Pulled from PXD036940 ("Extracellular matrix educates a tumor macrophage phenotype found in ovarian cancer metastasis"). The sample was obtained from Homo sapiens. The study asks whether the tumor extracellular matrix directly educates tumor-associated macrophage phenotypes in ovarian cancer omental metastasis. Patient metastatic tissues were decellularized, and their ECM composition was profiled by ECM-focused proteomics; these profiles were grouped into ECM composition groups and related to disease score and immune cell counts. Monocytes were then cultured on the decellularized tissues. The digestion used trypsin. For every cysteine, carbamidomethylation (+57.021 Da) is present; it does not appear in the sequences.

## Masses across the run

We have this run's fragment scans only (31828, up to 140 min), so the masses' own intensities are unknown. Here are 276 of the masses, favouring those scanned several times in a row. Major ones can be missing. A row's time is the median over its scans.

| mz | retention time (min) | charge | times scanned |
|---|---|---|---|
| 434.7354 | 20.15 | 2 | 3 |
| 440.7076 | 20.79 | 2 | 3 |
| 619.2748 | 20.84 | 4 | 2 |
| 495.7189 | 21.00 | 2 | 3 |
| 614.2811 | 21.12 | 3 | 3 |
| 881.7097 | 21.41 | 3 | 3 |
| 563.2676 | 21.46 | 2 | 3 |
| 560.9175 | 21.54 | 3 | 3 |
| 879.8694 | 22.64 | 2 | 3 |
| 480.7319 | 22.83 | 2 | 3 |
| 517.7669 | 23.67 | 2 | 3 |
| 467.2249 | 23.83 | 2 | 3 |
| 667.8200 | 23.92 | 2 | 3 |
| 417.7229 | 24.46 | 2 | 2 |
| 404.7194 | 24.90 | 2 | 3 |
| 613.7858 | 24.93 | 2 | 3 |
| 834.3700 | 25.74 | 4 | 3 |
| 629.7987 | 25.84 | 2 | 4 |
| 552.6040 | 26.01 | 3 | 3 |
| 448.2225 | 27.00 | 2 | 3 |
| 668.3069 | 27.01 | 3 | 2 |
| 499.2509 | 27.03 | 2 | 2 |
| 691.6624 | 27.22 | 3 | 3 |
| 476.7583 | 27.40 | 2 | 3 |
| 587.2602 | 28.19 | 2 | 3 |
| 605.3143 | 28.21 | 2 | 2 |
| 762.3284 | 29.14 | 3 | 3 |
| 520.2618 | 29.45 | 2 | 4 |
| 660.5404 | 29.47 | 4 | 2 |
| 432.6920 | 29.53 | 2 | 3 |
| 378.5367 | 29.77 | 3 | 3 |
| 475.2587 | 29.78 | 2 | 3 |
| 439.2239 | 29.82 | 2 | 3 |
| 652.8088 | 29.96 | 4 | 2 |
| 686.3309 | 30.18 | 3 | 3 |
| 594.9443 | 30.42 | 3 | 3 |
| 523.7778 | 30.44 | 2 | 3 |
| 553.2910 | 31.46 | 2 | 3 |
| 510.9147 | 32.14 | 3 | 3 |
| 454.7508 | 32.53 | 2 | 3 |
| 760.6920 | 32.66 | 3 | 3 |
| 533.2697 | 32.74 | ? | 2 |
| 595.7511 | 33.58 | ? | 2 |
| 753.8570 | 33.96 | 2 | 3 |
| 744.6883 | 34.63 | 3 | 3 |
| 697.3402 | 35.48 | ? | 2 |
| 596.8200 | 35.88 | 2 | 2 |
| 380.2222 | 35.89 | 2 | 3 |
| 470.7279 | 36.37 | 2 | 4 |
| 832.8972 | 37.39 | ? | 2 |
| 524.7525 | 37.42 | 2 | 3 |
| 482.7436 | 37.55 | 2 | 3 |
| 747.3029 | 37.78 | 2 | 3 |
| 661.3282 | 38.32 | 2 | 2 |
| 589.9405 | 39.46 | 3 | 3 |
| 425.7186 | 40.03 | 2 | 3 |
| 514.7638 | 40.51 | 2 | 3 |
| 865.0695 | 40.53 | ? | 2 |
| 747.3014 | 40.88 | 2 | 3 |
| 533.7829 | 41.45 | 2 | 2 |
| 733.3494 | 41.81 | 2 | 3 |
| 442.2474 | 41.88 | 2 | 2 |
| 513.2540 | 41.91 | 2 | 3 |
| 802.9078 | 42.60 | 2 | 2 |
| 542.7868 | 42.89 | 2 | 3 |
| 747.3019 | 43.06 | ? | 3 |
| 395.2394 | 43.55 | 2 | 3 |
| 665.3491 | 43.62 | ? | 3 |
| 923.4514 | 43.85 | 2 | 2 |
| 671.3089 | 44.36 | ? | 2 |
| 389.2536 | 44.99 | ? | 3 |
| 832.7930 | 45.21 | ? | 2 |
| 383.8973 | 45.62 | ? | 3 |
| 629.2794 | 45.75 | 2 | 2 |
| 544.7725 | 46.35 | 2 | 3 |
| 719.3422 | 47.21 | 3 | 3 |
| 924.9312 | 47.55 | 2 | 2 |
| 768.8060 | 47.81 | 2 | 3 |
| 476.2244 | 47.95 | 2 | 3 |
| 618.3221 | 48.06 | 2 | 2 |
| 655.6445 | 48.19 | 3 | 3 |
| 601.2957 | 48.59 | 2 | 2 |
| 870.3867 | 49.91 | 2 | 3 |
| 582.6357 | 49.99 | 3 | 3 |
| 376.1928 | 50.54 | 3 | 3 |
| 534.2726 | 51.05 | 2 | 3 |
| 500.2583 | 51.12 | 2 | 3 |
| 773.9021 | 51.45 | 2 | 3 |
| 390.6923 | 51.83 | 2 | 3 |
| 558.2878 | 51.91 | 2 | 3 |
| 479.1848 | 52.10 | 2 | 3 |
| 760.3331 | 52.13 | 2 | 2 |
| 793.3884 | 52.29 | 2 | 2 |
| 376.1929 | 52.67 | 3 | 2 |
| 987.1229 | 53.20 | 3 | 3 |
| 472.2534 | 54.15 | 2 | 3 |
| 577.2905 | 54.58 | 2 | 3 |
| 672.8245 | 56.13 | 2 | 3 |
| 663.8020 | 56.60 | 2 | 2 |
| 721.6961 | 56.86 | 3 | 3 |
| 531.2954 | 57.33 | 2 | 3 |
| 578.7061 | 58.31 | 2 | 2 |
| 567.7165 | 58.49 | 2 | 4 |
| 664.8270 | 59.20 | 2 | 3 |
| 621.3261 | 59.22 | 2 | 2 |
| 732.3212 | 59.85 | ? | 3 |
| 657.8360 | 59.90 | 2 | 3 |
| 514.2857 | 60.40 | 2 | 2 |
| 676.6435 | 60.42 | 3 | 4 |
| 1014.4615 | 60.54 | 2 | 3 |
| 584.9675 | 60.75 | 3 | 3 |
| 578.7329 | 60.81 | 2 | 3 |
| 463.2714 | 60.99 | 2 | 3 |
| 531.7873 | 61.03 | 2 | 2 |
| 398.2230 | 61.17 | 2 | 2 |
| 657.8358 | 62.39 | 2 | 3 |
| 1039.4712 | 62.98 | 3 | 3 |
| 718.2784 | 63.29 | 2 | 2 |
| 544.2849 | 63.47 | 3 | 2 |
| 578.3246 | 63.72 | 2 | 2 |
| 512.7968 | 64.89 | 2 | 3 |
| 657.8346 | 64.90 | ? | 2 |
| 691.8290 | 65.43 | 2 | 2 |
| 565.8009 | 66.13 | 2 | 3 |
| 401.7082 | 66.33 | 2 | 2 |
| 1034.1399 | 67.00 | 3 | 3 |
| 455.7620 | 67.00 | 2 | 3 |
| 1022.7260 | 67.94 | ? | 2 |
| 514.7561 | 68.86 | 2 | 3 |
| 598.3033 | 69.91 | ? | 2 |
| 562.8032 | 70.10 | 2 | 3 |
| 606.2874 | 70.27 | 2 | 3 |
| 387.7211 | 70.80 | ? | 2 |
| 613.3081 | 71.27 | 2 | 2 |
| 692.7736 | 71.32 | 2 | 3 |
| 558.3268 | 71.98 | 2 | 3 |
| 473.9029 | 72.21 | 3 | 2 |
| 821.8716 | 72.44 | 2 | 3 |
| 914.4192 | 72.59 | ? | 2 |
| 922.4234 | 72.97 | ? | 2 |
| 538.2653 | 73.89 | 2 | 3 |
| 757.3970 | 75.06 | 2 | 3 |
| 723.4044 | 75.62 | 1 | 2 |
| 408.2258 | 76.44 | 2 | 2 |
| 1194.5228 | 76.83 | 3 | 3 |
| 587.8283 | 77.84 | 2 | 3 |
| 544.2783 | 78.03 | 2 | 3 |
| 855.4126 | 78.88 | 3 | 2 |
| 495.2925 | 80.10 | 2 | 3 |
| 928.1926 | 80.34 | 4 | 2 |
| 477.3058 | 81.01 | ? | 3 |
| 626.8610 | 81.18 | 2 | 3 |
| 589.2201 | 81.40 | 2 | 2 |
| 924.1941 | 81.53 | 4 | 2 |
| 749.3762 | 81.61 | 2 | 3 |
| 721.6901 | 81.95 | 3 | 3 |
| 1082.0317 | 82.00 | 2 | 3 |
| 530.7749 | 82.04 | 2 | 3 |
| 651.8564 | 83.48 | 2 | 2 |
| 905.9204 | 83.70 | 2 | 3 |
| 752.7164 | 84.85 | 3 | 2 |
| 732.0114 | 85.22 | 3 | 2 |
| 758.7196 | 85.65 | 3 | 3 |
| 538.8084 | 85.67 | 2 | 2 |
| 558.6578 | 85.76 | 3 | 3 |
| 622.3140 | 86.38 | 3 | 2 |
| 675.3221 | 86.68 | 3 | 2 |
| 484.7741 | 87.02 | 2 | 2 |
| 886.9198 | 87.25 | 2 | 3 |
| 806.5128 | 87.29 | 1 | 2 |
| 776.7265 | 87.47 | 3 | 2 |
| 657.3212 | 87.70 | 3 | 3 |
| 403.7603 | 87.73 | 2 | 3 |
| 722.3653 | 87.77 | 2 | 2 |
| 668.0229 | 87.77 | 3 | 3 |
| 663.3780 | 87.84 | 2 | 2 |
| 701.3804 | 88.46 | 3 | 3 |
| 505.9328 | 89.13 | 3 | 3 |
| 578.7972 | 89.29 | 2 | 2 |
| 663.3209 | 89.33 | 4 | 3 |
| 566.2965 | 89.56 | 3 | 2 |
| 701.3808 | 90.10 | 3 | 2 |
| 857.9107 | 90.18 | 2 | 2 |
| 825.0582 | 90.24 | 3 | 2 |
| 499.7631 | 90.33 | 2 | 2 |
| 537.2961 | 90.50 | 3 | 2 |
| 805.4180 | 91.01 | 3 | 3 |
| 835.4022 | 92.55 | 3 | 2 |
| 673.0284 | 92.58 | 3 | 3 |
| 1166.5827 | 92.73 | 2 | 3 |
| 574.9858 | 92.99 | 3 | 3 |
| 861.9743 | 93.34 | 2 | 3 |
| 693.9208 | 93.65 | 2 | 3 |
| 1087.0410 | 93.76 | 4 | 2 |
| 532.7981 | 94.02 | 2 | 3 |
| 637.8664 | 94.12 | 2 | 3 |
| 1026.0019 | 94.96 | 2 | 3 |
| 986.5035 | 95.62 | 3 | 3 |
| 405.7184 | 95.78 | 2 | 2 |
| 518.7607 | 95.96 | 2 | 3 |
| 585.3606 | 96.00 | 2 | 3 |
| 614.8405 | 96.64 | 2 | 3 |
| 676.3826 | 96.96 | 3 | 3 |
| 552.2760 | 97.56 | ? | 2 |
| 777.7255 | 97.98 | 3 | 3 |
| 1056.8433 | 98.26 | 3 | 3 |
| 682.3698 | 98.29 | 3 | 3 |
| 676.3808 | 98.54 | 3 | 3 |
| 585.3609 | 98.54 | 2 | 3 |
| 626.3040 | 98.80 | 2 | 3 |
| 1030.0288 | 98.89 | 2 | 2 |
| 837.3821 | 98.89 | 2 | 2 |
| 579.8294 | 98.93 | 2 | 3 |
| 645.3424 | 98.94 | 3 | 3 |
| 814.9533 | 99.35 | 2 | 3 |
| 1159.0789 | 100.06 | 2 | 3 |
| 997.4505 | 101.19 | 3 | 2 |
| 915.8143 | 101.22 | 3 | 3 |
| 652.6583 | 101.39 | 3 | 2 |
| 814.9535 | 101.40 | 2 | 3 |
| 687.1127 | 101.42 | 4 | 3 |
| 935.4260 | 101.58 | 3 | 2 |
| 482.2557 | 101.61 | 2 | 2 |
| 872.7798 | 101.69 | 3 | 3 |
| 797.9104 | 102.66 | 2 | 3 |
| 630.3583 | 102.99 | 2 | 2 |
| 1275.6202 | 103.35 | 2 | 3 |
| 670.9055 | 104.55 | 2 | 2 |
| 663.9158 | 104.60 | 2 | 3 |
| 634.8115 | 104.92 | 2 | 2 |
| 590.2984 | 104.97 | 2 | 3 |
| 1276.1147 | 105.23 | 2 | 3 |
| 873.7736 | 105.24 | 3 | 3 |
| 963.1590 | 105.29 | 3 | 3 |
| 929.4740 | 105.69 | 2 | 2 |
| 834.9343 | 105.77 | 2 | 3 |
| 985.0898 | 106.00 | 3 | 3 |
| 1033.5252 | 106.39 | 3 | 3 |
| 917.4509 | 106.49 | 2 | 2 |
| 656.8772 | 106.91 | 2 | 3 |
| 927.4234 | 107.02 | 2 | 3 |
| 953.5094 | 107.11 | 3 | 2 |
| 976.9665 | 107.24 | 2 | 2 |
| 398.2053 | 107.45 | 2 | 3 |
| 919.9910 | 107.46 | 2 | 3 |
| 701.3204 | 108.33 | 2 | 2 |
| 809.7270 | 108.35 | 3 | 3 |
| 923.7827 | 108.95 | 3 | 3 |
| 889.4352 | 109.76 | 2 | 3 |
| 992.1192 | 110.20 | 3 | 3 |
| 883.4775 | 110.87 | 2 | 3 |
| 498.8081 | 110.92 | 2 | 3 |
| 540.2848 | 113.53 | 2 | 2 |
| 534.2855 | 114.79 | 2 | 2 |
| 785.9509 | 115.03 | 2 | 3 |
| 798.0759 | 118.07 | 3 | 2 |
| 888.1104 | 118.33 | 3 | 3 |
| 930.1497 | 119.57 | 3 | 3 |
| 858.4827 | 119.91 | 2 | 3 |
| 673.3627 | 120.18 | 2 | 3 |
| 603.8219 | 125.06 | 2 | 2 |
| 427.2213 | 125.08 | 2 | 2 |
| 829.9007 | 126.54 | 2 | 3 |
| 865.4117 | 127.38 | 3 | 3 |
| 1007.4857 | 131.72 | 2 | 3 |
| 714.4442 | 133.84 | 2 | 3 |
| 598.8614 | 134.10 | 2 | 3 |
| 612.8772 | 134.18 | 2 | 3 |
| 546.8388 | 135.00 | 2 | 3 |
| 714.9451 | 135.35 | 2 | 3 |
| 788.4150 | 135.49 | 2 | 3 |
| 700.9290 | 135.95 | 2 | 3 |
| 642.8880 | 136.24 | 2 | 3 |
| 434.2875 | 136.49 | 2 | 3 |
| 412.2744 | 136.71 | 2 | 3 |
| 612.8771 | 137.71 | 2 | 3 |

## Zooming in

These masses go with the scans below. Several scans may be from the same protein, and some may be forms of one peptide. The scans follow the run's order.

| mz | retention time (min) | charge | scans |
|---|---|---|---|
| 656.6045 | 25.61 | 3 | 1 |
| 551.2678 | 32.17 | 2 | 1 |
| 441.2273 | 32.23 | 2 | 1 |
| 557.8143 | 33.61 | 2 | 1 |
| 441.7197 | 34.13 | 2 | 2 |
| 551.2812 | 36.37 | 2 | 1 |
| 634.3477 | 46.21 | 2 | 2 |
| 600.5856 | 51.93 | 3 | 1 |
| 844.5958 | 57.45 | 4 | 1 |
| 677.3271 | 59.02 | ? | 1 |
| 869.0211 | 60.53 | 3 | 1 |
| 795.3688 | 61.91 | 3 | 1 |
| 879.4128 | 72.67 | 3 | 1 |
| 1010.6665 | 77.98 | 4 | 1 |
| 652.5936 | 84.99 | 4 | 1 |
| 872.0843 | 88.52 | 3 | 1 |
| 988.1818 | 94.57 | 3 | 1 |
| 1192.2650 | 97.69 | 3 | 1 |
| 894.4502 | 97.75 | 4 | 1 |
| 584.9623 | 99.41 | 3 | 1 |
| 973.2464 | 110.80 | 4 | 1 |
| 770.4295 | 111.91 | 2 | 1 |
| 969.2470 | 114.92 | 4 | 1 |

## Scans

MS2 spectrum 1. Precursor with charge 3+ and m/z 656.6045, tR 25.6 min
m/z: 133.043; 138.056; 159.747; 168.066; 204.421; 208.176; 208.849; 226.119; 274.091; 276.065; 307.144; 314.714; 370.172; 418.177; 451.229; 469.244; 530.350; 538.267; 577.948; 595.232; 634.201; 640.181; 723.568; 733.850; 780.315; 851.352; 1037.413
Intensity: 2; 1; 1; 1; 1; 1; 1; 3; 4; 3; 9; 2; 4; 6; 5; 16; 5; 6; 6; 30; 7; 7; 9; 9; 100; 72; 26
Peaks accounted for:
- y2, 307.14
- y4, 595.23
- y6, 780.32
- y7, 851.35
- y9, 1037.41
- b2, 226.12
- b4, 370.17
- b5, 469.24
- y3-NH3, 418.18
- b5-H2O, 451.23
- b6-H2O, 538.27
- internal-CD, 276.07
- C(cam) immonium, 133.04
Candidate peptides:
  PQGSVSSQCDAAGQCQCK 0.90
Protein: Basement membrane-specific heparan sulfate proteoglycan core protein (HSPG2, P98160)

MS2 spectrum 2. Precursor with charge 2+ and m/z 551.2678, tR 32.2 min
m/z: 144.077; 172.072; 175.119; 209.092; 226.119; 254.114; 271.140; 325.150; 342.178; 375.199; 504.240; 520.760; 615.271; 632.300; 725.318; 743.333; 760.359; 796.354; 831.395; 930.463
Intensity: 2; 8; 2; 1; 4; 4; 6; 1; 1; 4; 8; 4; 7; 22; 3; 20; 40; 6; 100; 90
Peaks accounted for:
- y1, 175.12
- y3, 375.20
- y4, 504.24
- y5, 632.30
- y6, 760.36
- y7, 831.40
- y8, 930.46
- b1, 172.07
- b2, 271.14
- b3, 342.18
- y5-NH3, 615.27
- y6-NH3, 743.33
- b2-NH3, 254.11
- b3-NH3, 325.15
- a1, 144.08
Candidate peptides:
  (carb)-QVAQQEAER 0.80
Protein: Prohibitin 1 (PHB1, P35232), if the peptide is right

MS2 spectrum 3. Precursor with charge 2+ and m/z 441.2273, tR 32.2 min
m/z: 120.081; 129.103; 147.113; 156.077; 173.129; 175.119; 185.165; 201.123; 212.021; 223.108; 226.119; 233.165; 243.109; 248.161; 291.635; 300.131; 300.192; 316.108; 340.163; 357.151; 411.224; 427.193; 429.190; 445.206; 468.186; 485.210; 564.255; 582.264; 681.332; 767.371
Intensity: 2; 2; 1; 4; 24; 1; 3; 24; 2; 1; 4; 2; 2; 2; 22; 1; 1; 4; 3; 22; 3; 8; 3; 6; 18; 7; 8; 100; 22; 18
Peaks accounted for:
- y1, 156.08
- y2, 243.11
- y3, 300.13
- y4, 357.15
- y5, 485.21
- y6, 582.26
- y6^2, 291.64
- y7, 681.33
- b2, 201.12
- b3, 300.19
- y5-NH3, 468.19
- y6-H2O, 564.26
- a2, 173.13
- internal-PQ, 226.12
- internal-PQGG, 340.16
- internal-PQGGS, 427.19
Candidate peptides:
  SIVPQGGSH 0.99
Protein: Basement membrane-specific heparan sulfate proteoglycan core protein (HSPG2, P98160)

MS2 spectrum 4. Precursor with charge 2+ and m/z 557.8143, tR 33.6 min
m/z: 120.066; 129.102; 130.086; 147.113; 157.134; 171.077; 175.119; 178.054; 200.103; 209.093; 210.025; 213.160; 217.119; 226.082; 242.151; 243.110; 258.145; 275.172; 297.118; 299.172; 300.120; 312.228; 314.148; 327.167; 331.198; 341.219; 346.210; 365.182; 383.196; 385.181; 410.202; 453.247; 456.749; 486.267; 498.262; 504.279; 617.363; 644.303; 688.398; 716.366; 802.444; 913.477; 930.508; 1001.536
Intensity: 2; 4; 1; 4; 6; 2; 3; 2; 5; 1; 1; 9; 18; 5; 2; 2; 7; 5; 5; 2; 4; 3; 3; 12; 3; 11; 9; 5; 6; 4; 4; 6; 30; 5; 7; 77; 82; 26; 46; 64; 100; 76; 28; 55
Peaks accounted for:
- y1, 147.11
- y2, 275.17
- y3, 346.21
- y5, 504.28
- y6, 617.36
- y7, 688.40
- y8, 802.44
- y9, 930.51
- y10, 1001.54
- y1-H2O, 129.10
- y1-NH3, 130.09
- y2-NH3, 258.15
- y5-H2O, 486.27
- y9-NH3, 913.48
- y9-H2O^2, 456.75
- b4-NH3, 410.20
- a2, 157.13
- internal-AQ, 200.10
- internal-ALG, 242.15
- internal-QN, 243.11
- internal-NAL, 299.17
- internal-AQN, 314.15
- internal-AQNA, 385.18
Candidate peptides:
  LAQNALGTAQK 0.99
Protein: Basement membrane-specific heparan sulfate proteoglycan core protein (HSPG2, P98160)

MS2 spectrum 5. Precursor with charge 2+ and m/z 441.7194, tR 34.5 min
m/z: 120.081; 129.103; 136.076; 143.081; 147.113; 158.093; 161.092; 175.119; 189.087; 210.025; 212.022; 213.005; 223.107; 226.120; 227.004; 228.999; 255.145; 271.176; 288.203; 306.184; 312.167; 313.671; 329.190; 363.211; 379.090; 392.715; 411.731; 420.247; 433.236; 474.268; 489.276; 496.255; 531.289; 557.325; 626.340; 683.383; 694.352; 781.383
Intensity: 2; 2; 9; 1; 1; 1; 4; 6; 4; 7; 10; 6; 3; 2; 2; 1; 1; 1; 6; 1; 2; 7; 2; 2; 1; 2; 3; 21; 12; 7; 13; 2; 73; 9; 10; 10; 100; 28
Peaks accounted for:
- y1, 175.12
- y2, 288.20
- y4, 474.27
- y5, 531.29
- y6, 694.35
- y7, 781.38
- b2, 189.09
- y1-NH3, 158.09
- y2-NH3, 271.18
- a2, 161.09
- Y immonium, 136.08
Candidate peptides:
  TSYGGELR 0.99
Protein: Basement membrane-specific heparan sulfate proteoglycan core protein (HSPG2, P98160)

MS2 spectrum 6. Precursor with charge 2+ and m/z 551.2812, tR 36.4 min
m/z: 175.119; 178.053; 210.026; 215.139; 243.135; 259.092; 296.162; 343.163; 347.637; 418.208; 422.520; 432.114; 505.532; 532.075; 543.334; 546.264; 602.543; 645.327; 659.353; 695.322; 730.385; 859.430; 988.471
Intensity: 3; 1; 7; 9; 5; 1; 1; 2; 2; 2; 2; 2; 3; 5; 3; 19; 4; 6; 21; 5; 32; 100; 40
Peaks accounted for:
- y1, 175.12
- y3, 418.21
- y4, 546.26
- y5, 659.35
- y6, 730.39
- y7, 859.43
- y8, 988.47
- b2, 243.14
- a2, 215.14
- internal-EE, 259.09
Candidate peptides:
  LEEALQNER 0.99
Protein: Ethylmalonyl-CoA decarboxylase (ECHDC1, Q9NTX5)

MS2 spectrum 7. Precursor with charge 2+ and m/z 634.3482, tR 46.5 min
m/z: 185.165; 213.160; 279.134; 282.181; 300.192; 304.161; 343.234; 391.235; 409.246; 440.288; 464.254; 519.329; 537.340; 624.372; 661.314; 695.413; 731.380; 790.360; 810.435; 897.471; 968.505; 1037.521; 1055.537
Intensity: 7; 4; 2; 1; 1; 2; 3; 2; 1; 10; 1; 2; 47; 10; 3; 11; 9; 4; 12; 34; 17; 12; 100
Peaks accounted for:
- y3, 343.23
- y4, 440.29
- y5, 537.34
- y6, 624.37
- y7, 695.41
- y8, 810.44
- y9, 897.47
- y10, 968.51
- y11, 1055.54
- b2, 213.16
- b3, 300.19
- y11-H2O, 1037.52
- b3-H2O, 282.18
- a2, 185.17
- internal-PPPV, 391.24
Candidate peptides:
  VLSASDASPPPVK 0.99
Protein: Basement membrane-specific heparan sulfate proteoglycan core protein (HSPG2, P98160)

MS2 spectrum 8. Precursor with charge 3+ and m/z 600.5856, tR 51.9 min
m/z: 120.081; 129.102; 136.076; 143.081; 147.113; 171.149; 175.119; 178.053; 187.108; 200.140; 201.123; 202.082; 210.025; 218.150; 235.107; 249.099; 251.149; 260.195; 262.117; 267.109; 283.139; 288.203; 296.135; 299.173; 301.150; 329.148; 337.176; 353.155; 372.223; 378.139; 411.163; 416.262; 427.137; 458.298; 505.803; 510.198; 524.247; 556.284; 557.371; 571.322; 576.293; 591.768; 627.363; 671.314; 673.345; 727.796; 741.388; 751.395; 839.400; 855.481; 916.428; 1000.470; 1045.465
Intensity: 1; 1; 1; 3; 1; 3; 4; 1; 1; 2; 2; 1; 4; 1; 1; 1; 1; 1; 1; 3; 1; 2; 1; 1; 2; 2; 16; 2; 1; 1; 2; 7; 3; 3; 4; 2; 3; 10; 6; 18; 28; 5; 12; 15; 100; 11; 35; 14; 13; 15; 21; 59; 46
Peaks accounted for:
- y1, 175.12
- y2, 288.20
- y3, 416.26
- y4, 576.29
- y5, 673.35
- y5^2, 337.18
- y7, 916.43
- y8, 1045.47
- y9^2, 591.77
- b3, 329.15
- b6^2, 378.14
- y11-NH3^2, 727.80
- a3, 301.15
- internal-EH-H2O, 249.10
- internal-EH, 267.11
- internal-CEH, 427.14
- internal-HEEN, 510.20
Candidate peptides:
  (carb)-GDLCEHEENPCQLR 0.85
Protein: Basement membrane-specific heparan sulfate proteoglycan core protein (HSPG2, P98160)

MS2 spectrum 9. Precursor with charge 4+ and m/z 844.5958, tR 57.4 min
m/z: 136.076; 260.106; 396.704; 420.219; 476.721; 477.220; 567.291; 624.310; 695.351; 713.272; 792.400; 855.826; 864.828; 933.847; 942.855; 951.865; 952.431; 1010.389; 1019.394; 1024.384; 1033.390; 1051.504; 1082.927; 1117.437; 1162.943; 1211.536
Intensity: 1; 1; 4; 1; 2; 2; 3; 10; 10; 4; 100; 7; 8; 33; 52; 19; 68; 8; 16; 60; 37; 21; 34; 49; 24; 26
Peaks accounted for:
- y4, 420.22
- y5, 567.29
- y6, 624.31
- y7, 695.35
- y8, 792.40
- y8^2, 396.70
- y9, 952.43
- y9^2, 476.72
- y10, 1051.50
- y11, 1211.54
- b12^2, 713.27
- b15^2, 864.83
- b17^2, 951.87
- b18^2, 1033.39
- b19^2, 1082.93
- b20^2, 1162.94
- b15-H2O^2, 855.83
- b17-H2O^2, 942.86
- b18-H2O^2, 1024.38
- internal-VC, 260.11
- Y immonium, 136.08
- y9^2+i, 477.22
Candidate peptides:
  DRPCQNGGQCHDSESSSYVCVCPAGFTGSR 0.90
Protein: Basement membrane-specific heparan sulfate proteoglycan core protein (HSPG2, P98160)

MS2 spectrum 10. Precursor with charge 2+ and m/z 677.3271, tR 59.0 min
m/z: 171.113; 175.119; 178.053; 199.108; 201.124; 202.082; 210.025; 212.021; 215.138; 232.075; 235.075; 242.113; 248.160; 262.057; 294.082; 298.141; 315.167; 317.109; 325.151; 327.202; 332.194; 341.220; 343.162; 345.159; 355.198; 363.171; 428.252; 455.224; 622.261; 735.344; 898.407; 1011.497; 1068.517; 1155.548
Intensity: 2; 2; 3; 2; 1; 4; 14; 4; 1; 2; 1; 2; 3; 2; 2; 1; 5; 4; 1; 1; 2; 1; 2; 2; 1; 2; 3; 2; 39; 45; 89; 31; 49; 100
Peaks accounted for:
- y1, 175.12
- y5, 622.26
- y6, 735.34
- y7, 898.41
- y8, 1011.50
- y9, 1068.52
- y10, 1155.55
- b2, 199.11
- b4, 343.16
- b4-H2O, 325.15
- a2, 171.11
- a4, 315.17
- internal-PSG, 242.11
- internal-PSGL, 355.20
Candidate peptides:
  TPSGLYLGTCER 0.99
Protein: Basement membrane-specific heparan sulfate proteoglycan core protein (HSPG2, P98160)

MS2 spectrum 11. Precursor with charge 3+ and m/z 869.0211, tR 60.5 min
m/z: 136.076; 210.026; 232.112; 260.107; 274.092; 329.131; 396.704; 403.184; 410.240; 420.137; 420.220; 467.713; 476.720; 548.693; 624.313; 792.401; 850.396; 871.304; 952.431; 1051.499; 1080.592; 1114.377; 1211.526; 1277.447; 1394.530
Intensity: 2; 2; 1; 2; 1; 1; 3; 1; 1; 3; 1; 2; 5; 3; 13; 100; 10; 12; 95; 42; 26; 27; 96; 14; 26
Compared with scan 9, this peptide measures about 770.31 Da lighter. Recurring here: scan 9's y4, y6, y8, y8^2, y9, y9^2, y10 and y11.
Peaks accounted for:
- y4, 420.22
- y6, 624.31
- y8, 792.40
- y8^2, 396.70
- y9, 952.43
- y9^2, 476.72
- y10, 1051.50
- y11, 1211.53
- b8, 871.30
- b13, 1394.53
- y9-H2O^2, 467.71
- b11-H2O, 1114.38
- b12-H2O, 1277.45
- internal-VC-CO, 232.11
- internal-VC, 260.11
- internal-CPA, 329.13
- internal-CVC, 420.14
- Y immonium, 136.08
Candidate peptides:
  GGQCHDSESSSYVCVCPAGFTGSR 0.90
Protein: Basement membrane-specific heparan sulfate proteoglycan core protein (HSPG2, P98160)

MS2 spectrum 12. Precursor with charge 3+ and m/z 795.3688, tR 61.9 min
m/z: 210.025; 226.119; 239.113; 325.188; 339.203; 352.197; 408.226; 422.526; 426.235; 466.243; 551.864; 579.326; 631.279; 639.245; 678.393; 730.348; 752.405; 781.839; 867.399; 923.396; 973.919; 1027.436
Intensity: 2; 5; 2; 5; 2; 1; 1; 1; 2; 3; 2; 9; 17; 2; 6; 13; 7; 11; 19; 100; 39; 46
Peaks accounted for:
- y7, 631.28
- y8, 730.35
- y9, 867.40
- y10, 1027.44
- y15^2, 781.84
- y18^2, 923.40
- y19^2, 973.92
- b3, 339.20
- internal-PQ, 226.12
- internal-PQV, 325.19
- internal-PQVT, 426.24
Candidate peptides:
  IPQVTPADSGEYVCHVSN(-nh3)GAGSR 0.35
Protein: Basement membrane-specific heparan sulfate proteoglycan core protein (HSPG2, P98160), if the peptide is right

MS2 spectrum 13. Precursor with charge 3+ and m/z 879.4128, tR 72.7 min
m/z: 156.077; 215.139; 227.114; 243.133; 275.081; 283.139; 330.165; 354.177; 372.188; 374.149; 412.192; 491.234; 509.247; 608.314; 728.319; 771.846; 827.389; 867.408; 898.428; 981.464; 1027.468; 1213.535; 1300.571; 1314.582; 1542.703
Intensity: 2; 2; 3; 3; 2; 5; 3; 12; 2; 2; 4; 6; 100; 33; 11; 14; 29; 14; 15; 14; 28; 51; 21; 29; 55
Peaks accounted for:
- y1, 156.08
- y2, 227.11
- y4, 412.19
- y5, 509.25
- y6, 608.31
- y8, 867.41
- y9, 981.46
- y9^2, 491.23
- b2, 243.13
- b3, 330.17
- b7, 728.32
- b8, 827.39
- b9, 898.43
- b10, 1027.47
- b12, 1213.54
- b13, 1314.58
- b15, 1542.70
- b15^2, 771.85
- a2, 215.14
- internal-NC, 275.08
- internal-PGQ, 283.14
- internal-PGQA, 354.18
- internal-NCV, 374.15
Candidate peptides:
  IESSSSHVAEGETLDLNCVVPGQAH 0.99
Protein: Basement membrane-specific heparan sulfate proteoglycan core protein (HSPG2, P98160)

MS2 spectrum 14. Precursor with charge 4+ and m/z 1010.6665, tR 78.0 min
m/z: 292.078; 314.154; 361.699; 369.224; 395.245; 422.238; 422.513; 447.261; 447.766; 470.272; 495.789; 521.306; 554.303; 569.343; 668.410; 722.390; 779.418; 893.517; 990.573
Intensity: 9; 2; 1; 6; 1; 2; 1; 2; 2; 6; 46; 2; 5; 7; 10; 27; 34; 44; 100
Peaks accounted for:
- y3, 369.22
- y4, 470.27
- y5, 569.34
- y6, 668.41
- y8, 893.52
- y8^2, 447.26
- y9, 990.57
- y9^2, 495.79
- b2, 292.08
- internal-PPQV, 422.24
- internal-PPQVV, 521.31
Candidate peptides:
  MCIP(ox)ASFHCDEESDCPDRSDEFGCMPPQVVTPPR 0.20
  MCIPASFHCDEESDCP(ox)DRSDEFGCMPPQVVTPPR 0.20
  MCIPASFHCDEESDCPDRSDEFGCM(ox)PPQVVTPPR 0.15
Positional isomers that this scan does not fully resolve.
Protein: Basement membrane-specific heparan sulfate proteoglycan core protein (HSPG2, P98160), if the peptide is right

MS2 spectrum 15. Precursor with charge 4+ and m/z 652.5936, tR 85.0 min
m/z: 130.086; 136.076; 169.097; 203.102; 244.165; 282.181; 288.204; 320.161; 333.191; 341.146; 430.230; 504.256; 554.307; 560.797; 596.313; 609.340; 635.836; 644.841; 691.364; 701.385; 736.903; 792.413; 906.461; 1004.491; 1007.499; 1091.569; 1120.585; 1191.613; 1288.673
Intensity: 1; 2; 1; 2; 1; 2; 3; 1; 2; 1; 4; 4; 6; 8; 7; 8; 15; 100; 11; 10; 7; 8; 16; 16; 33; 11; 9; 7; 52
Peaks accounted for:
- y2, 288.20
- y4, 554.31
- y5, 691.36
- y6, 792.41
- y7, 906.46
- y8, 1007.50
- y8^2, 504.26
- y9, 1120.59
- y9^2, 560.80
- y10, 1191.61
- y10^2, 596.31
- y11, 1288.67
- y11^2, 644.84
- y11^3, 430.23
- y12^2, 701.39
- y13^2, 736.90
- b2, 203.10
- y11-H2O^2, 635.84
- internal-PA, 169.10
- internal-ALP, 282.18
- Y immonium, 136.08
Candidate peptides:
  TTPSLSGAGSYLALPALTNTHHELR 0.99
Protein: Basement membrane-specific heparan sulfate proteoglycan core protein (HSPG2, P98160)

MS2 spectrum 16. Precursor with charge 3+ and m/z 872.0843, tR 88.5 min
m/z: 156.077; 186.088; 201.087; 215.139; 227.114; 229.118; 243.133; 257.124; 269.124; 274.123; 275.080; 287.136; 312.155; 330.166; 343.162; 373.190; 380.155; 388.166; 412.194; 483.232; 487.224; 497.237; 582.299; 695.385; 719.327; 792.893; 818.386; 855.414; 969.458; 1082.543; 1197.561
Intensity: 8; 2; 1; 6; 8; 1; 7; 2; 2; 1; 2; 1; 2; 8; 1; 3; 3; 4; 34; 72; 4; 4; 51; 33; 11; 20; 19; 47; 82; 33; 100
Peaks accounted for:
- y1, 156.08
- y2, 227.11
- y4, 412.19
- y5, 483.23
- y6, 582.30
- y7, 695.39
- y8, 855.41
- y9, 969.46
- y10, 1082.54
- y11, 1197.56
- b2, 243.13
- b3, 330.17
- b7, 719.33
- b8, 818.39
- b3-H2O, 312.16
- a2, 215.14
- internal-GQ, 186.09
- internal-AE, 201.09
- internal-LD, 229.12
- internal-AGQ, 257.12
- internal-GQT-H2O, 269.12
- internal-CL, 274.12
- internal-NC, 275.08
- internal-GQT, 287.14
- internal-DLN, 343.16
- internal-CLV, 373.19
- internal-LNC, 388.17
Candidate peptides:
  IESSSSQVAEGQTLDLNCLVAGQAH 0.99
Protein: Basement membrane-specific heparan sulfate proteoglycan core protein (HSPG2, P98160)

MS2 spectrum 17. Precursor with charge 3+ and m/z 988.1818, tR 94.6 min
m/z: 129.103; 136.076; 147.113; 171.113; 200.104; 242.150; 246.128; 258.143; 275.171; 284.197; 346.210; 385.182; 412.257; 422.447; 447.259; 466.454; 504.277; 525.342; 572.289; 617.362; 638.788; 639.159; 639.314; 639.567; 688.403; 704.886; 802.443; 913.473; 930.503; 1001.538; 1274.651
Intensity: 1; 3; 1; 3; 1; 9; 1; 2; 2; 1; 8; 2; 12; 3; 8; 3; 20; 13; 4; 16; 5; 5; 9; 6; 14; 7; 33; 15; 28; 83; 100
Compared with scan 4, the neutral mass is about 1847.91 Da heavier. Shared peaks include scan 4's y2, y3, y5, y6, y7, y8, y9 and y10.
Peaks accounted for:
- y1, 147.11
- y2, 275.17
- y3, 346.21
- y4, 447.26
- y5, 504.28
- y6, 617.36
- y7, 688.40
- y8, 802.44
- y9, 930.50
- y10, 1001.54
- y12, 1274.65
- b2, 171.11
- b3, 284.20
- b4, 412.26
- b5, 525.34
- y1-H2O, 129.10
- y2-NH3, 258.14
- y9-NH3, 913.47
- internal-AQ, 200.10
- internal-LQ, 242.15
- internal-AQNA, 385.18
- Y immonium, 136.08
Candidate peptides:
  AVLQISSAKPSDAGTYVCLAQNALGTAQK 0.99
Protein: Basement membrane-specific heparan sulfate proteoglycan core protein (HSPG2, P98160)

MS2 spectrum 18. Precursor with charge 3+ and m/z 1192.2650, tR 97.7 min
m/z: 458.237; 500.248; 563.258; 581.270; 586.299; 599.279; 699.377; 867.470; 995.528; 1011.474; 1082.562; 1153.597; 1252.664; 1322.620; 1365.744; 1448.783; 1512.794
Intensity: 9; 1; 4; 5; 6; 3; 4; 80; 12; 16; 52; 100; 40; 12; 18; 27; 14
Peaks accounted for:
- y4, 458.24
- y5, 586.30
- y6, 699.38
- y8, 867.47
- y9, 995.53
- y10, 1082.56
- y11, 1153.60
- y12, 1252.66
- y13, 1365.74
- y14, 1512.79
- b7, 599.28
- b11, 1011.47
- b14, 1322.62
- y14-CH4SO, 1448.78
- b7-H2O, 581.27
Candidate peptides:
  TAGPQGSPLSDPDVQITGNNIM(ox)LVASQPALQGPER 0.90
Protein: Basement membrane-specific heparan sulfate proteoglycan core protein (HSPG2, P98160)

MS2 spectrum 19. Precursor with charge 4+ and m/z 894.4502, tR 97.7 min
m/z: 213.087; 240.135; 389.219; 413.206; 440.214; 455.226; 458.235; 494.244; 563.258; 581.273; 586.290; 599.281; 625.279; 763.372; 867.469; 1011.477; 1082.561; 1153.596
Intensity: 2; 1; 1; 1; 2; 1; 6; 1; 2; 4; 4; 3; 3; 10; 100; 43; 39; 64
Peaks accounted for:
- y4, 458.24
- y5, 586.29
- y8, 867.47
- y10, 1082.56
- y11, 1153.60
- b5, 455.23
- b7, 599.28
- b11, 1011.48
- b7-H2O, 581.27
- internal-DP, 213.09
- internal-PLSD, 413.21
- internal-PDVQ, 440.21
Candidate peptides:
  TAGPQGSPLSDPDVQITGNNIM(ox)LVASQPALQGPER 0.35
  TAGPQGSPLSDP(ox)DVQITGNNIMLVASQPALQGPER 0.20
Positional isomers that this scan does not fully resolve.
Protein: Basement membrane-specific heparan sulfate proteoglycan core protein (HSPG2, P98160), if the peptide is right

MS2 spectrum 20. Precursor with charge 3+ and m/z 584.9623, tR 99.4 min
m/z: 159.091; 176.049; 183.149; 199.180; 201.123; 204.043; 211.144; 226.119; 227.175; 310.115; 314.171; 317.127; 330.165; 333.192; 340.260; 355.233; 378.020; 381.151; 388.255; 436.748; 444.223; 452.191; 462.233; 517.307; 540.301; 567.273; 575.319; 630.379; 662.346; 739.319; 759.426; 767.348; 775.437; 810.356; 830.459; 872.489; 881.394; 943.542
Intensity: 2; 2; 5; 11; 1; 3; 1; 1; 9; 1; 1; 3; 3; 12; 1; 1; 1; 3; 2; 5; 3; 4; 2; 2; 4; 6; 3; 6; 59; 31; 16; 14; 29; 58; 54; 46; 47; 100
Peaks accounted for:
- y2, 333.19
- y3, 462.23
- y4, 575.32
- y5, 662.35
- y6, 775.44
- y7, 872.49
- y7^2, 436.75
- b1, 204.04
- b2, 317.13
- b4, 567.27
- b6, 739.32
- b7, 810.36
- b8, 881.39
- y3-H2O, 444.22
- a1, 176.05
- internal-PI-CO, 183.15
- internal-LI-CO, 199.18
- internal-IS, 201.12
- internal-PI, 211.14
- internal-LI, 227.18
- internal-HDG, 310.12
- internal-SLE, 330.17
- internal-HDGA, 381.15
- internal-PISLE, 540.30
- W immonium, 159.09
Candidate peptides:
  (carb)-CLIHDGAAPISLEWK 0.90
Protein: Basement membrane-specific heparan sulfate proteoglycan core protein (HSPG2, P98160)

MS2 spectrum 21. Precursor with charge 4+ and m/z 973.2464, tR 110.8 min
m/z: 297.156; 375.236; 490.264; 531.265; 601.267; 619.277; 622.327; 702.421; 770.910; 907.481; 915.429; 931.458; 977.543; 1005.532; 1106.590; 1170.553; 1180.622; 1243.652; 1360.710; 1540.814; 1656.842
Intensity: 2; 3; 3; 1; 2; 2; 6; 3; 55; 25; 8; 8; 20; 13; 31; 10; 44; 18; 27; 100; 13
Peaks accounted for:
- y3, 375.24
- y4, 490.26
- y6, 702.42
- y8, 977.54
- y9, 1106.59
- y10, 1243.65
- y10^2, 622.33
- y13, 1540.81
- y13^2, 770.91
- y17^2, 1005.53
- y24^2, 1360.71
- y24^3, 907.48
- b6, 619.28
- b9, 915.43
- b12, 1170.55
- b6-H2O, 601.27
- internal-PAQ, 297.16
Candidate peptides:
  GVN(deam)VTM(ox)PAQPGTPPLSSTQLQIDPSLHEFQLVDLSR 0.80
Protein: Basement membrane-specific heparan sulfate proteoglycan core protein (HSPG2, P98160), if the peptide is right

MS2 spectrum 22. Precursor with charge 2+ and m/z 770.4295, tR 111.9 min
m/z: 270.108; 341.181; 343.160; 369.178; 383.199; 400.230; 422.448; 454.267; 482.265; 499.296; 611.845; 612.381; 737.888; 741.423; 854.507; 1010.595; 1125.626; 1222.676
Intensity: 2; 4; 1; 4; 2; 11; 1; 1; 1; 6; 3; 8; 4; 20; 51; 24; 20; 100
Peaks accounted for:
- y3, 400.23
- y4, 499.30
- y5, 612.38
- y6, 741.42
- y7, 854.51
- y9, 1010.60
- y10, 1125.63
- y11, 1222.68
- y11^2, 611.85
- y3-NH3, 383.20
- y4-NH3, 482.27
- internal-PDG, 270.11
- internal-PDGV, 369.18
Candidate peptides:
  FGIPDGVLELVPQR 0.99
Protein: Basement membrane-specific heparan sulfate proteoglycan core protein (HSPG2, P98160)

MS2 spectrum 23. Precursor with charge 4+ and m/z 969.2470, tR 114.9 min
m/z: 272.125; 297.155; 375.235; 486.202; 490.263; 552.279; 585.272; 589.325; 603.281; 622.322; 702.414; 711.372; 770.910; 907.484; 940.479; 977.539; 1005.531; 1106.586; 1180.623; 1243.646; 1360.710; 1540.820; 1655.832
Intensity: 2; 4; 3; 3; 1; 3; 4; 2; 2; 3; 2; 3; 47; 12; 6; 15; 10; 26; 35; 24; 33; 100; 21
Peaks accounted for:
- y3, 375.24
- y4, 490.26
- y5, 589.33
- y6, 702.41
- y8, 977.54
- y9, 1106.59
- y10, 1243.65
- y10^2, 622.32
- y13, 1540.82
- y13^2, 770.91
- y14, 1655.83
- y17^2, 1005.53
- y24^2, 1360.71
- y24^3, 907.48
- b3, 272.13
- b6, 603.28
- y16-NH3^2, 940.48
- b6-H2O, 585.27
- internal-PAQ, 297.16
- internal-PAQPGT, 552.28
Candidate peptides:
  GVN(deam)VTMPAQPGTPPLSSTQLQIDPSLHEFQLVDLSR 0.85
Protein: Basement membrane-specific heparan sulfate proteoglycan core protein (HSPG2, P98160)

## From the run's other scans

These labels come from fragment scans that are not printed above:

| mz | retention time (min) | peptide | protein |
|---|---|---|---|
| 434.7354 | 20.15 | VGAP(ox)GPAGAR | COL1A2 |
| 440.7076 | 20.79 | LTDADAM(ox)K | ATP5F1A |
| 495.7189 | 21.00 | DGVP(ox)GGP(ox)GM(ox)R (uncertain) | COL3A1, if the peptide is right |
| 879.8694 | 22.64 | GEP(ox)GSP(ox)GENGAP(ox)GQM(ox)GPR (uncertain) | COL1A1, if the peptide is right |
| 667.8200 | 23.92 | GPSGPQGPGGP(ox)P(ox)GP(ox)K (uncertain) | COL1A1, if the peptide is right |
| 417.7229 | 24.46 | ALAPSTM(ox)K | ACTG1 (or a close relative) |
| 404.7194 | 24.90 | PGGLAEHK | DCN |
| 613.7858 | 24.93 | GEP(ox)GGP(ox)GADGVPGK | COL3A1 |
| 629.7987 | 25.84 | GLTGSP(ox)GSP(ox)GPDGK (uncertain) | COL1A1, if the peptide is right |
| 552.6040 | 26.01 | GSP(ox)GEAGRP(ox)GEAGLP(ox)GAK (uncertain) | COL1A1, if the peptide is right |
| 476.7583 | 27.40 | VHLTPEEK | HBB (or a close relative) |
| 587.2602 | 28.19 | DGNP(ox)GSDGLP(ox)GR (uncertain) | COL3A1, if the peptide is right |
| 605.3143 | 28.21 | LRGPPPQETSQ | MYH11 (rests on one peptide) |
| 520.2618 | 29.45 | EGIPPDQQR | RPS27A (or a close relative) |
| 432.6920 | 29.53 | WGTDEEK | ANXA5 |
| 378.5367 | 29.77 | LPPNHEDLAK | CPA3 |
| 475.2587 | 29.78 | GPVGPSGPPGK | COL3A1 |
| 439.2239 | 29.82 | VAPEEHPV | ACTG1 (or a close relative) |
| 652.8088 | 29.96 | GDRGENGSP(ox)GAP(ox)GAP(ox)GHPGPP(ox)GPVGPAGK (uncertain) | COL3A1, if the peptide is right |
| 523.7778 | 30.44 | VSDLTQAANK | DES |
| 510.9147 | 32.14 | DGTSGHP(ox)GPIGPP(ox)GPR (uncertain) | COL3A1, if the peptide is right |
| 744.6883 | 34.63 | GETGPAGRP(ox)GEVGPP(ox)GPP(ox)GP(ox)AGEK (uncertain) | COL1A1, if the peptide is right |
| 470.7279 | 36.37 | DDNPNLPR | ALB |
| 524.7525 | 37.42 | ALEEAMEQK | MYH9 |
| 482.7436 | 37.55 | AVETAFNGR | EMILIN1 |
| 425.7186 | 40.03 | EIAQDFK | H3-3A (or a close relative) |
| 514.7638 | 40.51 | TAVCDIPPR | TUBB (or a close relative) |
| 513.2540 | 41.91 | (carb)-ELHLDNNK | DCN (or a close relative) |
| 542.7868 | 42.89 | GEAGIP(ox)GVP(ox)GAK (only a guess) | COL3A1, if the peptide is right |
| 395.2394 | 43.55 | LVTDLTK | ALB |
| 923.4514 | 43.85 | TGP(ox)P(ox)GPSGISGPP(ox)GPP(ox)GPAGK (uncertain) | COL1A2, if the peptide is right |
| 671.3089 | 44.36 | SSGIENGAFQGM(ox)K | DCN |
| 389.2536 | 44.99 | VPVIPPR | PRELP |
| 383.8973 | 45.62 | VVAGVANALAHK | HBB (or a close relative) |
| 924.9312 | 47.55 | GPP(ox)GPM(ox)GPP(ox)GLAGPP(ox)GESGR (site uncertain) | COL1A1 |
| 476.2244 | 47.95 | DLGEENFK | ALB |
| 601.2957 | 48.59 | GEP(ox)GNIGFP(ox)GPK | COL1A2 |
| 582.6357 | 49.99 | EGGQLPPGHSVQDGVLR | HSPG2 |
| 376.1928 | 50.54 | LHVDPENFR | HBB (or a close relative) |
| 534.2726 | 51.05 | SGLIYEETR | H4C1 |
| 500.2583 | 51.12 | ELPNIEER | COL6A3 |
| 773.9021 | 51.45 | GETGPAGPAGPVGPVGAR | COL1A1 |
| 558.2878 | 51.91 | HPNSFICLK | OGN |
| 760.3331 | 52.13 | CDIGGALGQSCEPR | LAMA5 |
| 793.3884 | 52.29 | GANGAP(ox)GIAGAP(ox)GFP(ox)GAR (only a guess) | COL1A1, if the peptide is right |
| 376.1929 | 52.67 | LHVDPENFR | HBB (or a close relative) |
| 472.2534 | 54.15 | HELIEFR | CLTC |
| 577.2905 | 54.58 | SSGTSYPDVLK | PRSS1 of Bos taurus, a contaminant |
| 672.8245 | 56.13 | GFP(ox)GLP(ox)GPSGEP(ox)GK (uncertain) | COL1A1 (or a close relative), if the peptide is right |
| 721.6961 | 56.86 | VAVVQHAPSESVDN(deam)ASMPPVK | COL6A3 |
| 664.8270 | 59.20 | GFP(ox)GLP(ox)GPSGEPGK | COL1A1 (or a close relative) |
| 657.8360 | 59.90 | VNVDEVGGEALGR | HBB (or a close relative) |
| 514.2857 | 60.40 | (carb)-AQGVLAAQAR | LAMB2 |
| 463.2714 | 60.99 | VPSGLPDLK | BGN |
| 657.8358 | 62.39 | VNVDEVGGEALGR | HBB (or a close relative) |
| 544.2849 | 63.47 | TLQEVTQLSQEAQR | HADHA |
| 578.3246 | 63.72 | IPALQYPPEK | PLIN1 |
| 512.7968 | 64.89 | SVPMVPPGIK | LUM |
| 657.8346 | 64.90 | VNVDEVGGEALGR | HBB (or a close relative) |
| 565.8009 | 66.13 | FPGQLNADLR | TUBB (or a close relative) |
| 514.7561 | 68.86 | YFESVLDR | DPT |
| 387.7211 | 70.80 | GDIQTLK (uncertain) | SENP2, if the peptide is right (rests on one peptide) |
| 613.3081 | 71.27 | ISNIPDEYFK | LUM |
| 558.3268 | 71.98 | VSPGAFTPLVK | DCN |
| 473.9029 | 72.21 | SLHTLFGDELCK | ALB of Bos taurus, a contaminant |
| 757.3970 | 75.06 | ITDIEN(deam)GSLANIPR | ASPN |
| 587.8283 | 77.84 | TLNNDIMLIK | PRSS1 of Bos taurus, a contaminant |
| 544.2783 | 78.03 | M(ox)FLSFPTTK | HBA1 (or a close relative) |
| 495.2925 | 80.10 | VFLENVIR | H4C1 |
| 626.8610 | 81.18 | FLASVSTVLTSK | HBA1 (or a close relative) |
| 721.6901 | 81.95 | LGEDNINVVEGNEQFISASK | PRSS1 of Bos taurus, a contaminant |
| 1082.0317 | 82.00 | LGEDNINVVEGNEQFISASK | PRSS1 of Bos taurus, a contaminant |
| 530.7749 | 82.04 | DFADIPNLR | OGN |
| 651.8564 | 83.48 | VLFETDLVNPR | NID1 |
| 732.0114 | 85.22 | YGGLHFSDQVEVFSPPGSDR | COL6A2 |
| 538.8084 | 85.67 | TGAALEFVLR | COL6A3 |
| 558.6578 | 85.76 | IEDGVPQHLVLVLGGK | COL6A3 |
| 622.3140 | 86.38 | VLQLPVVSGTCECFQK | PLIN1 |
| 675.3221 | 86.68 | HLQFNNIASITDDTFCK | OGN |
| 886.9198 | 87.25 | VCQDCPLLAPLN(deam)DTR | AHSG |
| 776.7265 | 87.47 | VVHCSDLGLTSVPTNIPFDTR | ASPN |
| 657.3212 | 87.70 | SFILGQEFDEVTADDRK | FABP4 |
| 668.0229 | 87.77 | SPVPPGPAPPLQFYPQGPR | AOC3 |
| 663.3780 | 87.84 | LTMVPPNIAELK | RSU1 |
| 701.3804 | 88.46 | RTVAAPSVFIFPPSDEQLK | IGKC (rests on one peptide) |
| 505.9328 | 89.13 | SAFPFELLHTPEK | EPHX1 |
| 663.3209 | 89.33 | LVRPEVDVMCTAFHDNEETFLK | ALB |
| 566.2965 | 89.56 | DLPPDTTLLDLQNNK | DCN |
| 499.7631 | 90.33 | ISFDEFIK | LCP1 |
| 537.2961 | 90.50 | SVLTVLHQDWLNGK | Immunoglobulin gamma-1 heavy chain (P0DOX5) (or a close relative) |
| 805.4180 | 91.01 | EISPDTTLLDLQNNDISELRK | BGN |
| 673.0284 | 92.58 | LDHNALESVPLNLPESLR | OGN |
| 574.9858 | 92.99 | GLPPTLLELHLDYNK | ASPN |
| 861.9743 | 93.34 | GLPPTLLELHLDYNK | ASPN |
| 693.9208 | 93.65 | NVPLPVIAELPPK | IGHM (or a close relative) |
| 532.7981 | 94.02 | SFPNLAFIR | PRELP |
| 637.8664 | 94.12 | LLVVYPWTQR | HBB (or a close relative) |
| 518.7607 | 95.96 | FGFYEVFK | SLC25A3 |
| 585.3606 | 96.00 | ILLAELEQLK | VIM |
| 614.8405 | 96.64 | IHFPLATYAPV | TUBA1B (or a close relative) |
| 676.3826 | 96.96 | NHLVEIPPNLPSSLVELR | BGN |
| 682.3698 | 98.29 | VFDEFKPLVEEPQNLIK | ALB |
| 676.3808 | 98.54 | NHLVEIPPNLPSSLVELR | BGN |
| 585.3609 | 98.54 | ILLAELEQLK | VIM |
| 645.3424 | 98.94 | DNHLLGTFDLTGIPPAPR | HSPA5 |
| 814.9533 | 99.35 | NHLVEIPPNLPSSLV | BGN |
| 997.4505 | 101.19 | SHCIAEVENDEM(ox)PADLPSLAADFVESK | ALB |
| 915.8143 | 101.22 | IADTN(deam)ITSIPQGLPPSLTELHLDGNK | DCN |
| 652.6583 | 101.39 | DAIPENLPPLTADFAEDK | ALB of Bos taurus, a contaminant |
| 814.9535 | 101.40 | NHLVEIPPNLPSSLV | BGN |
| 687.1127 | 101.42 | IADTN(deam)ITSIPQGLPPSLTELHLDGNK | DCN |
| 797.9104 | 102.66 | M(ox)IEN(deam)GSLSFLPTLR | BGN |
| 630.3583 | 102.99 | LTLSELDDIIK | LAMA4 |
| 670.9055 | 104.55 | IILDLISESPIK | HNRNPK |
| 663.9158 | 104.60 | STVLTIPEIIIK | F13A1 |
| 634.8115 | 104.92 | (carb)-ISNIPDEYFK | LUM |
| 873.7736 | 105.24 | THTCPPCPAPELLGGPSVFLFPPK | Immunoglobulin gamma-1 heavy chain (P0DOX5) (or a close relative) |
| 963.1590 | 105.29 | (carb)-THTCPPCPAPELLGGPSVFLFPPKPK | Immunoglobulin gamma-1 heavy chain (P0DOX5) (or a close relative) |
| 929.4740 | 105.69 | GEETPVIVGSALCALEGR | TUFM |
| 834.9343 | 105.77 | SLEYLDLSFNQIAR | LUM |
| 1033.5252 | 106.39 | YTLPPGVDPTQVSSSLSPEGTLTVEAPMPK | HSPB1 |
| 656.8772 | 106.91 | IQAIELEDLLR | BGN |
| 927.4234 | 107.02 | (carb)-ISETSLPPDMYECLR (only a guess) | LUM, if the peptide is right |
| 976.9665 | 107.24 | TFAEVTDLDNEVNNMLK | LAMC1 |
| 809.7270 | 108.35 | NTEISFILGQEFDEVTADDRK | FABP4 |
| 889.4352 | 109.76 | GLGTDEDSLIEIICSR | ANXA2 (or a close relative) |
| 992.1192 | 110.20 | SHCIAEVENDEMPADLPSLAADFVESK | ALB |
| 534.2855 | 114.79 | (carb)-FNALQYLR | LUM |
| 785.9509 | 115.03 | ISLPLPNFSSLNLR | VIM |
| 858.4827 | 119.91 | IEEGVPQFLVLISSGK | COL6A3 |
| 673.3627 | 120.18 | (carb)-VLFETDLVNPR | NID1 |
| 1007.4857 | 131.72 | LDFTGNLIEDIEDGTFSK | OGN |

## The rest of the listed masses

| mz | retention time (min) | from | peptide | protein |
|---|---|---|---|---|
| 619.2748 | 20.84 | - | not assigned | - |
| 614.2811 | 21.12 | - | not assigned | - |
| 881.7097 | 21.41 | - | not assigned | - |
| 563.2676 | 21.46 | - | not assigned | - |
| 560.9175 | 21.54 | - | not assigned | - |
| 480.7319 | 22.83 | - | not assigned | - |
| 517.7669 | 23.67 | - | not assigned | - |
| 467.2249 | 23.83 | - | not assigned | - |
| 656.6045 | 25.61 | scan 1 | PQGSVSSQCDAAGQCQCK | HSPG2 |
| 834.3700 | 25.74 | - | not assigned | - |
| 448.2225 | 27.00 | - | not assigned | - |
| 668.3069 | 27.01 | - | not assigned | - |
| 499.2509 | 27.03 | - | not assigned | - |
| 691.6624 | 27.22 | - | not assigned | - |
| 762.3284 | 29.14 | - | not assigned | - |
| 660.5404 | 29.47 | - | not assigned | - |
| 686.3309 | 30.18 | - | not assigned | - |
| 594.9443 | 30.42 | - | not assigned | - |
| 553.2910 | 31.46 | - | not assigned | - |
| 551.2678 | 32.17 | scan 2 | (carb)-QVAQQEAER (uncertain) | PHB1, if the peptide is right |
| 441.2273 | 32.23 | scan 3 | SIVPQGGSH | HSPG2 |
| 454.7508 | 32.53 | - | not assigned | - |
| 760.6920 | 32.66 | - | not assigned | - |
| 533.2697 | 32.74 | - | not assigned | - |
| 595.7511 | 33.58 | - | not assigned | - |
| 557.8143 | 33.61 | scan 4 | LAQNALGTAQK | HSPG2 |
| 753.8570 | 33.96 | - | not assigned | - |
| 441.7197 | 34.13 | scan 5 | TSYGGELR | HSPG2 |
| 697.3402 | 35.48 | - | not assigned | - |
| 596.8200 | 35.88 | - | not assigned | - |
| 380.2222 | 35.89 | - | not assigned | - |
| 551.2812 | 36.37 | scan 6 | LEEALQNER | ECHDC1 |
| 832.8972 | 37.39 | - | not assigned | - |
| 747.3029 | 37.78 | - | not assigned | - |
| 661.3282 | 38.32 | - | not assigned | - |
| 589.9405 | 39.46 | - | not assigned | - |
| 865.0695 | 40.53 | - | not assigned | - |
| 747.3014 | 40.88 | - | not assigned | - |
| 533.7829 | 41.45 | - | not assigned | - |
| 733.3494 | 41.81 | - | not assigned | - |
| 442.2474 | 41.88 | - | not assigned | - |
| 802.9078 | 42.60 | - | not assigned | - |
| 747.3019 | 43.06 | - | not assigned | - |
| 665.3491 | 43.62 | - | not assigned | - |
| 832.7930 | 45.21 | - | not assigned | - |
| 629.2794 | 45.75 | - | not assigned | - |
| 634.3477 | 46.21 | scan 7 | VLSASDASPPPVK | HSPG2 |
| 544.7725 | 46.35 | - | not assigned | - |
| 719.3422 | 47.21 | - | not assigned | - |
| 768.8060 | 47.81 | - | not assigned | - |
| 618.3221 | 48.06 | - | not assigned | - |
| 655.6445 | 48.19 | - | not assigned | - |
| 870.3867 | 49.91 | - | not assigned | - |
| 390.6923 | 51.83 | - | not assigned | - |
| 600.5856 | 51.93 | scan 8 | (carb)-GDLCEHEENPCQLR | HSPG2 |
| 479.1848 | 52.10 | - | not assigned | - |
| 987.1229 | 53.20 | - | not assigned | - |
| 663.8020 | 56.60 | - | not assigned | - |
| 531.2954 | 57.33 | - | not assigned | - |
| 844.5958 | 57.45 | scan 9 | DRPCQNGGQCHDSESSSYVCVCPAGFTGSR | HSPG2 |
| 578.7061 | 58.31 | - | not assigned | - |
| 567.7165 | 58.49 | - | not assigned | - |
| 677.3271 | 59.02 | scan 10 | TPSGLYLGTCER | HSPG2 |
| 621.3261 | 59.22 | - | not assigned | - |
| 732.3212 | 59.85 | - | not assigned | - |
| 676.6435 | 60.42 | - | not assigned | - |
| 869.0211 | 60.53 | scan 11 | GGQCHDSESSSYVCVCPAGFTGSR | HSPG2 |
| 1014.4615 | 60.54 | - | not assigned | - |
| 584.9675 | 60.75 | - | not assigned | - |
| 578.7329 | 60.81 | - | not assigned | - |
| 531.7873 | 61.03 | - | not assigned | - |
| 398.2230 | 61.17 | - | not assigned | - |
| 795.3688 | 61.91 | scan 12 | IPQVTPADSGEYVCHVSN(-nh3)GAGSR (only a guess) | HSPG2, if the peptide is right |
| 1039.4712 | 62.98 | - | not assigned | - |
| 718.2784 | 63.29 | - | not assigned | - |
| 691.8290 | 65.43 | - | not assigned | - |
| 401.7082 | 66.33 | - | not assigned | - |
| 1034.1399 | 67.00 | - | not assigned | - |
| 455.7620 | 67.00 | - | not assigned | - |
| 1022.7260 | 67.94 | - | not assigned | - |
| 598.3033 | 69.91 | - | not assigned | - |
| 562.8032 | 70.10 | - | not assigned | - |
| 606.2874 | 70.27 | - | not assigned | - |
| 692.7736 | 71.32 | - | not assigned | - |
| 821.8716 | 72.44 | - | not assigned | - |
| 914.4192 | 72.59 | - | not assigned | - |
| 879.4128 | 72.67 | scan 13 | IESSSSHVAEGETLDLNCVVPGQAH | HSPG2 |
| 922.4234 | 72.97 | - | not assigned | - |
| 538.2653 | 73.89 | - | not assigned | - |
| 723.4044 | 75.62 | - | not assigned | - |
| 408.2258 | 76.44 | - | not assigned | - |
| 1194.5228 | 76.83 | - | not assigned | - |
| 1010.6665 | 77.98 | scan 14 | MCIP(ox)ASFHCDEESDCPDRSDEFGCMPPQVVTPPR (only a guess) | HSPG2, if the peptide is right |
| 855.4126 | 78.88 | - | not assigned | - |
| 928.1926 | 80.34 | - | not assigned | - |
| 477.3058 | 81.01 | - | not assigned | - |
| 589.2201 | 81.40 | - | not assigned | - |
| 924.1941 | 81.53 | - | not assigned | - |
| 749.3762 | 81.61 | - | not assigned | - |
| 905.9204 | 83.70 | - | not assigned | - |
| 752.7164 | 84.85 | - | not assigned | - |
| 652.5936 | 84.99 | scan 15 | TTPSLSGAGSYLALPALTNTHHELR | HSPG2 |
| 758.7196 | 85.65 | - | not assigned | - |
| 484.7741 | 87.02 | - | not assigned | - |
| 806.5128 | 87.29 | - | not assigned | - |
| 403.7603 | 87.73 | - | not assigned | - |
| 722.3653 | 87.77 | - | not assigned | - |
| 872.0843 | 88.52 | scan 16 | IESSSSQVAEGQTLDLNCLVAGQAH | HSPG2 |
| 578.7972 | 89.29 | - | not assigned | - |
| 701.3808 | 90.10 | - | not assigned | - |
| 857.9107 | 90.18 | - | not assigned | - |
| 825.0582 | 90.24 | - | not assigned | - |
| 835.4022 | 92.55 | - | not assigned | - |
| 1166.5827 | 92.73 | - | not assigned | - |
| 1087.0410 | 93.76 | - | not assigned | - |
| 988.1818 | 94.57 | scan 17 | AVLQISSAKPSDAGTYVCLAQNALGTAQK | HSPG2 |
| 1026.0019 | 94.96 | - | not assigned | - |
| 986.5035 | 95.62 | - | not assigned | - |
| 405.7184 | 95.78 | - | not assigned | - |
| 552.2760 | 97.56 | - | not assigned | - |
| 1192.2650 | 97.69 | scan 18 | TAGPQGSPLSDPDVQITGNNIM(ox)LVASQPALQGPER | HSPG2 |
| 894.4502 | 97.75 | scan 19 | TAGPQGSPLSDPDVQITGNNIM(ox)LVASQPALQGPER (only a guess) | HSPG2, if the peptide is right |
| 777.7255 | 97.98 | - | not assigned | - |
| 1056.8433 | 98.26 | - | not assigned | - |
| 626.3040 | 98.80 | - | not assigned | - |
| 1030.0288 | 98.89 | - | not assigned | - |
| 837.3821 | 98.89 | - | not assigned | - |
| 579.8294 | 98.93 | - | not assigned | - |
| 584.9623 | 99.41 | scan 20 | (carb)-CLIHDGAAPISLEWK | HSPG2 |
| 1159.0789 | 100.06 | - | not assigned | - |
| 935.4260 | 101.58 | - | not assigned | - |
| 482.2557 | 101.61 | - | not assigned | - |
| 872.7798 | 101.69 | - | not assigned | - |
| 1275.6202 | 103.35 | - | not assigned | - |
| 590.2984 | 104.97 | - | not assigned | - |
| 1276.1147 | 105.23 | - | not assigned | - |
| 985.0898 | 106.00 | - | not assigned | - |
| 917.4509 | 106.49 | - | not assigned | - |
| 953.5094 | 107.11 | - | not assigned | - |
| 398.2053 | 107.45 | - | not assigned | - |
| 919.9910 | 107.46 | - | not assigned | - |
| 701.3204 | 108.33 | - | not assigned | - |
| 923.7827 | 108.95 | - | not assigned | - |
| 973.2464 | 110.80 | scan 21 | GVN(deam)VTM(ox)PAQPGTPPLSSTQLQIDPSLHEFQLVDLSR (uncertain) | HSPG2, if the peptide is right |
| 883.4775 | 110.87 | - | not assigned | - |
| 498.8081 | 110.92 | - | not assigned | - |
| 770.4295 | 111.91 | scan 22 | FGIPDGVLELVPQR | HSPG2 |
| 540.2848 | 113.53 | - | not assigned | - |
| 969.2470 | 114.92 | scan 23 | GVN(deam)VTMPAQPGTPPLSSTQLQIDPSLHEFQLVDLSR | HSPG2 |
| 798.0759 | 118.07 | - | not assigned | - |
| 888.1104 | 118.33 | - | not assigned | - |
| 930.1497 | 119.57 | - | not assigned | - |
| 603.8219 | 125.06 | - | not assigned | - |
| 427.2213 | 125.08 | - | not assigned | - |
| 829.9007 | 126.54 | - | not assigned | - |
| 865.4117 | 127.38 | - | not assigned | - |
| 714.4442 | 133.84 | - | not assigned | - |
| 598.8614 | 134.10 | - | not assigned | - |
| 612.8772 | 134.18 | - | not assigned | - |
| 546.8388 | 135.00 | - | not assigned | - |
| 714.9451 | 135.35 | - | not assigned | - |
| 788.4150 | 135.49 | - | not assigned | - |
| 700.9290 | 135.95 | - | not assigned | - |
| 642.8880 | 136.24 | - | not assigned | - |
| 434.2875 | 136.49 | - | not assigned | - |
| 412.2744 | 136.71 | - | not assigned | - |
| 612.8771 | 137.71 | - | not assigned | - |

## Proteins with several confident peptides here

- Scans 1, 3, 4, 5, 7, 8, 9, 10, 11, 13, 15, 16, 17, 18, 20, 22 and 23: 17 peptides of Basement membrane-specific heparan sulfate proteoglycan core protein (HSPG2, P98160). These scans cover residues 489-502, 552-587, 1003-1010, 1147-1158, 1279-1296, 1422-1456, 1686-1694, 2042-2054, 2441-2465, 2731-2755, 3043-3057, 3168-3196, 3850-3879, 3928-3952 and 4137-4150 of its 4391 residues. Scans 12, 14, 19 and 21 may belong here too.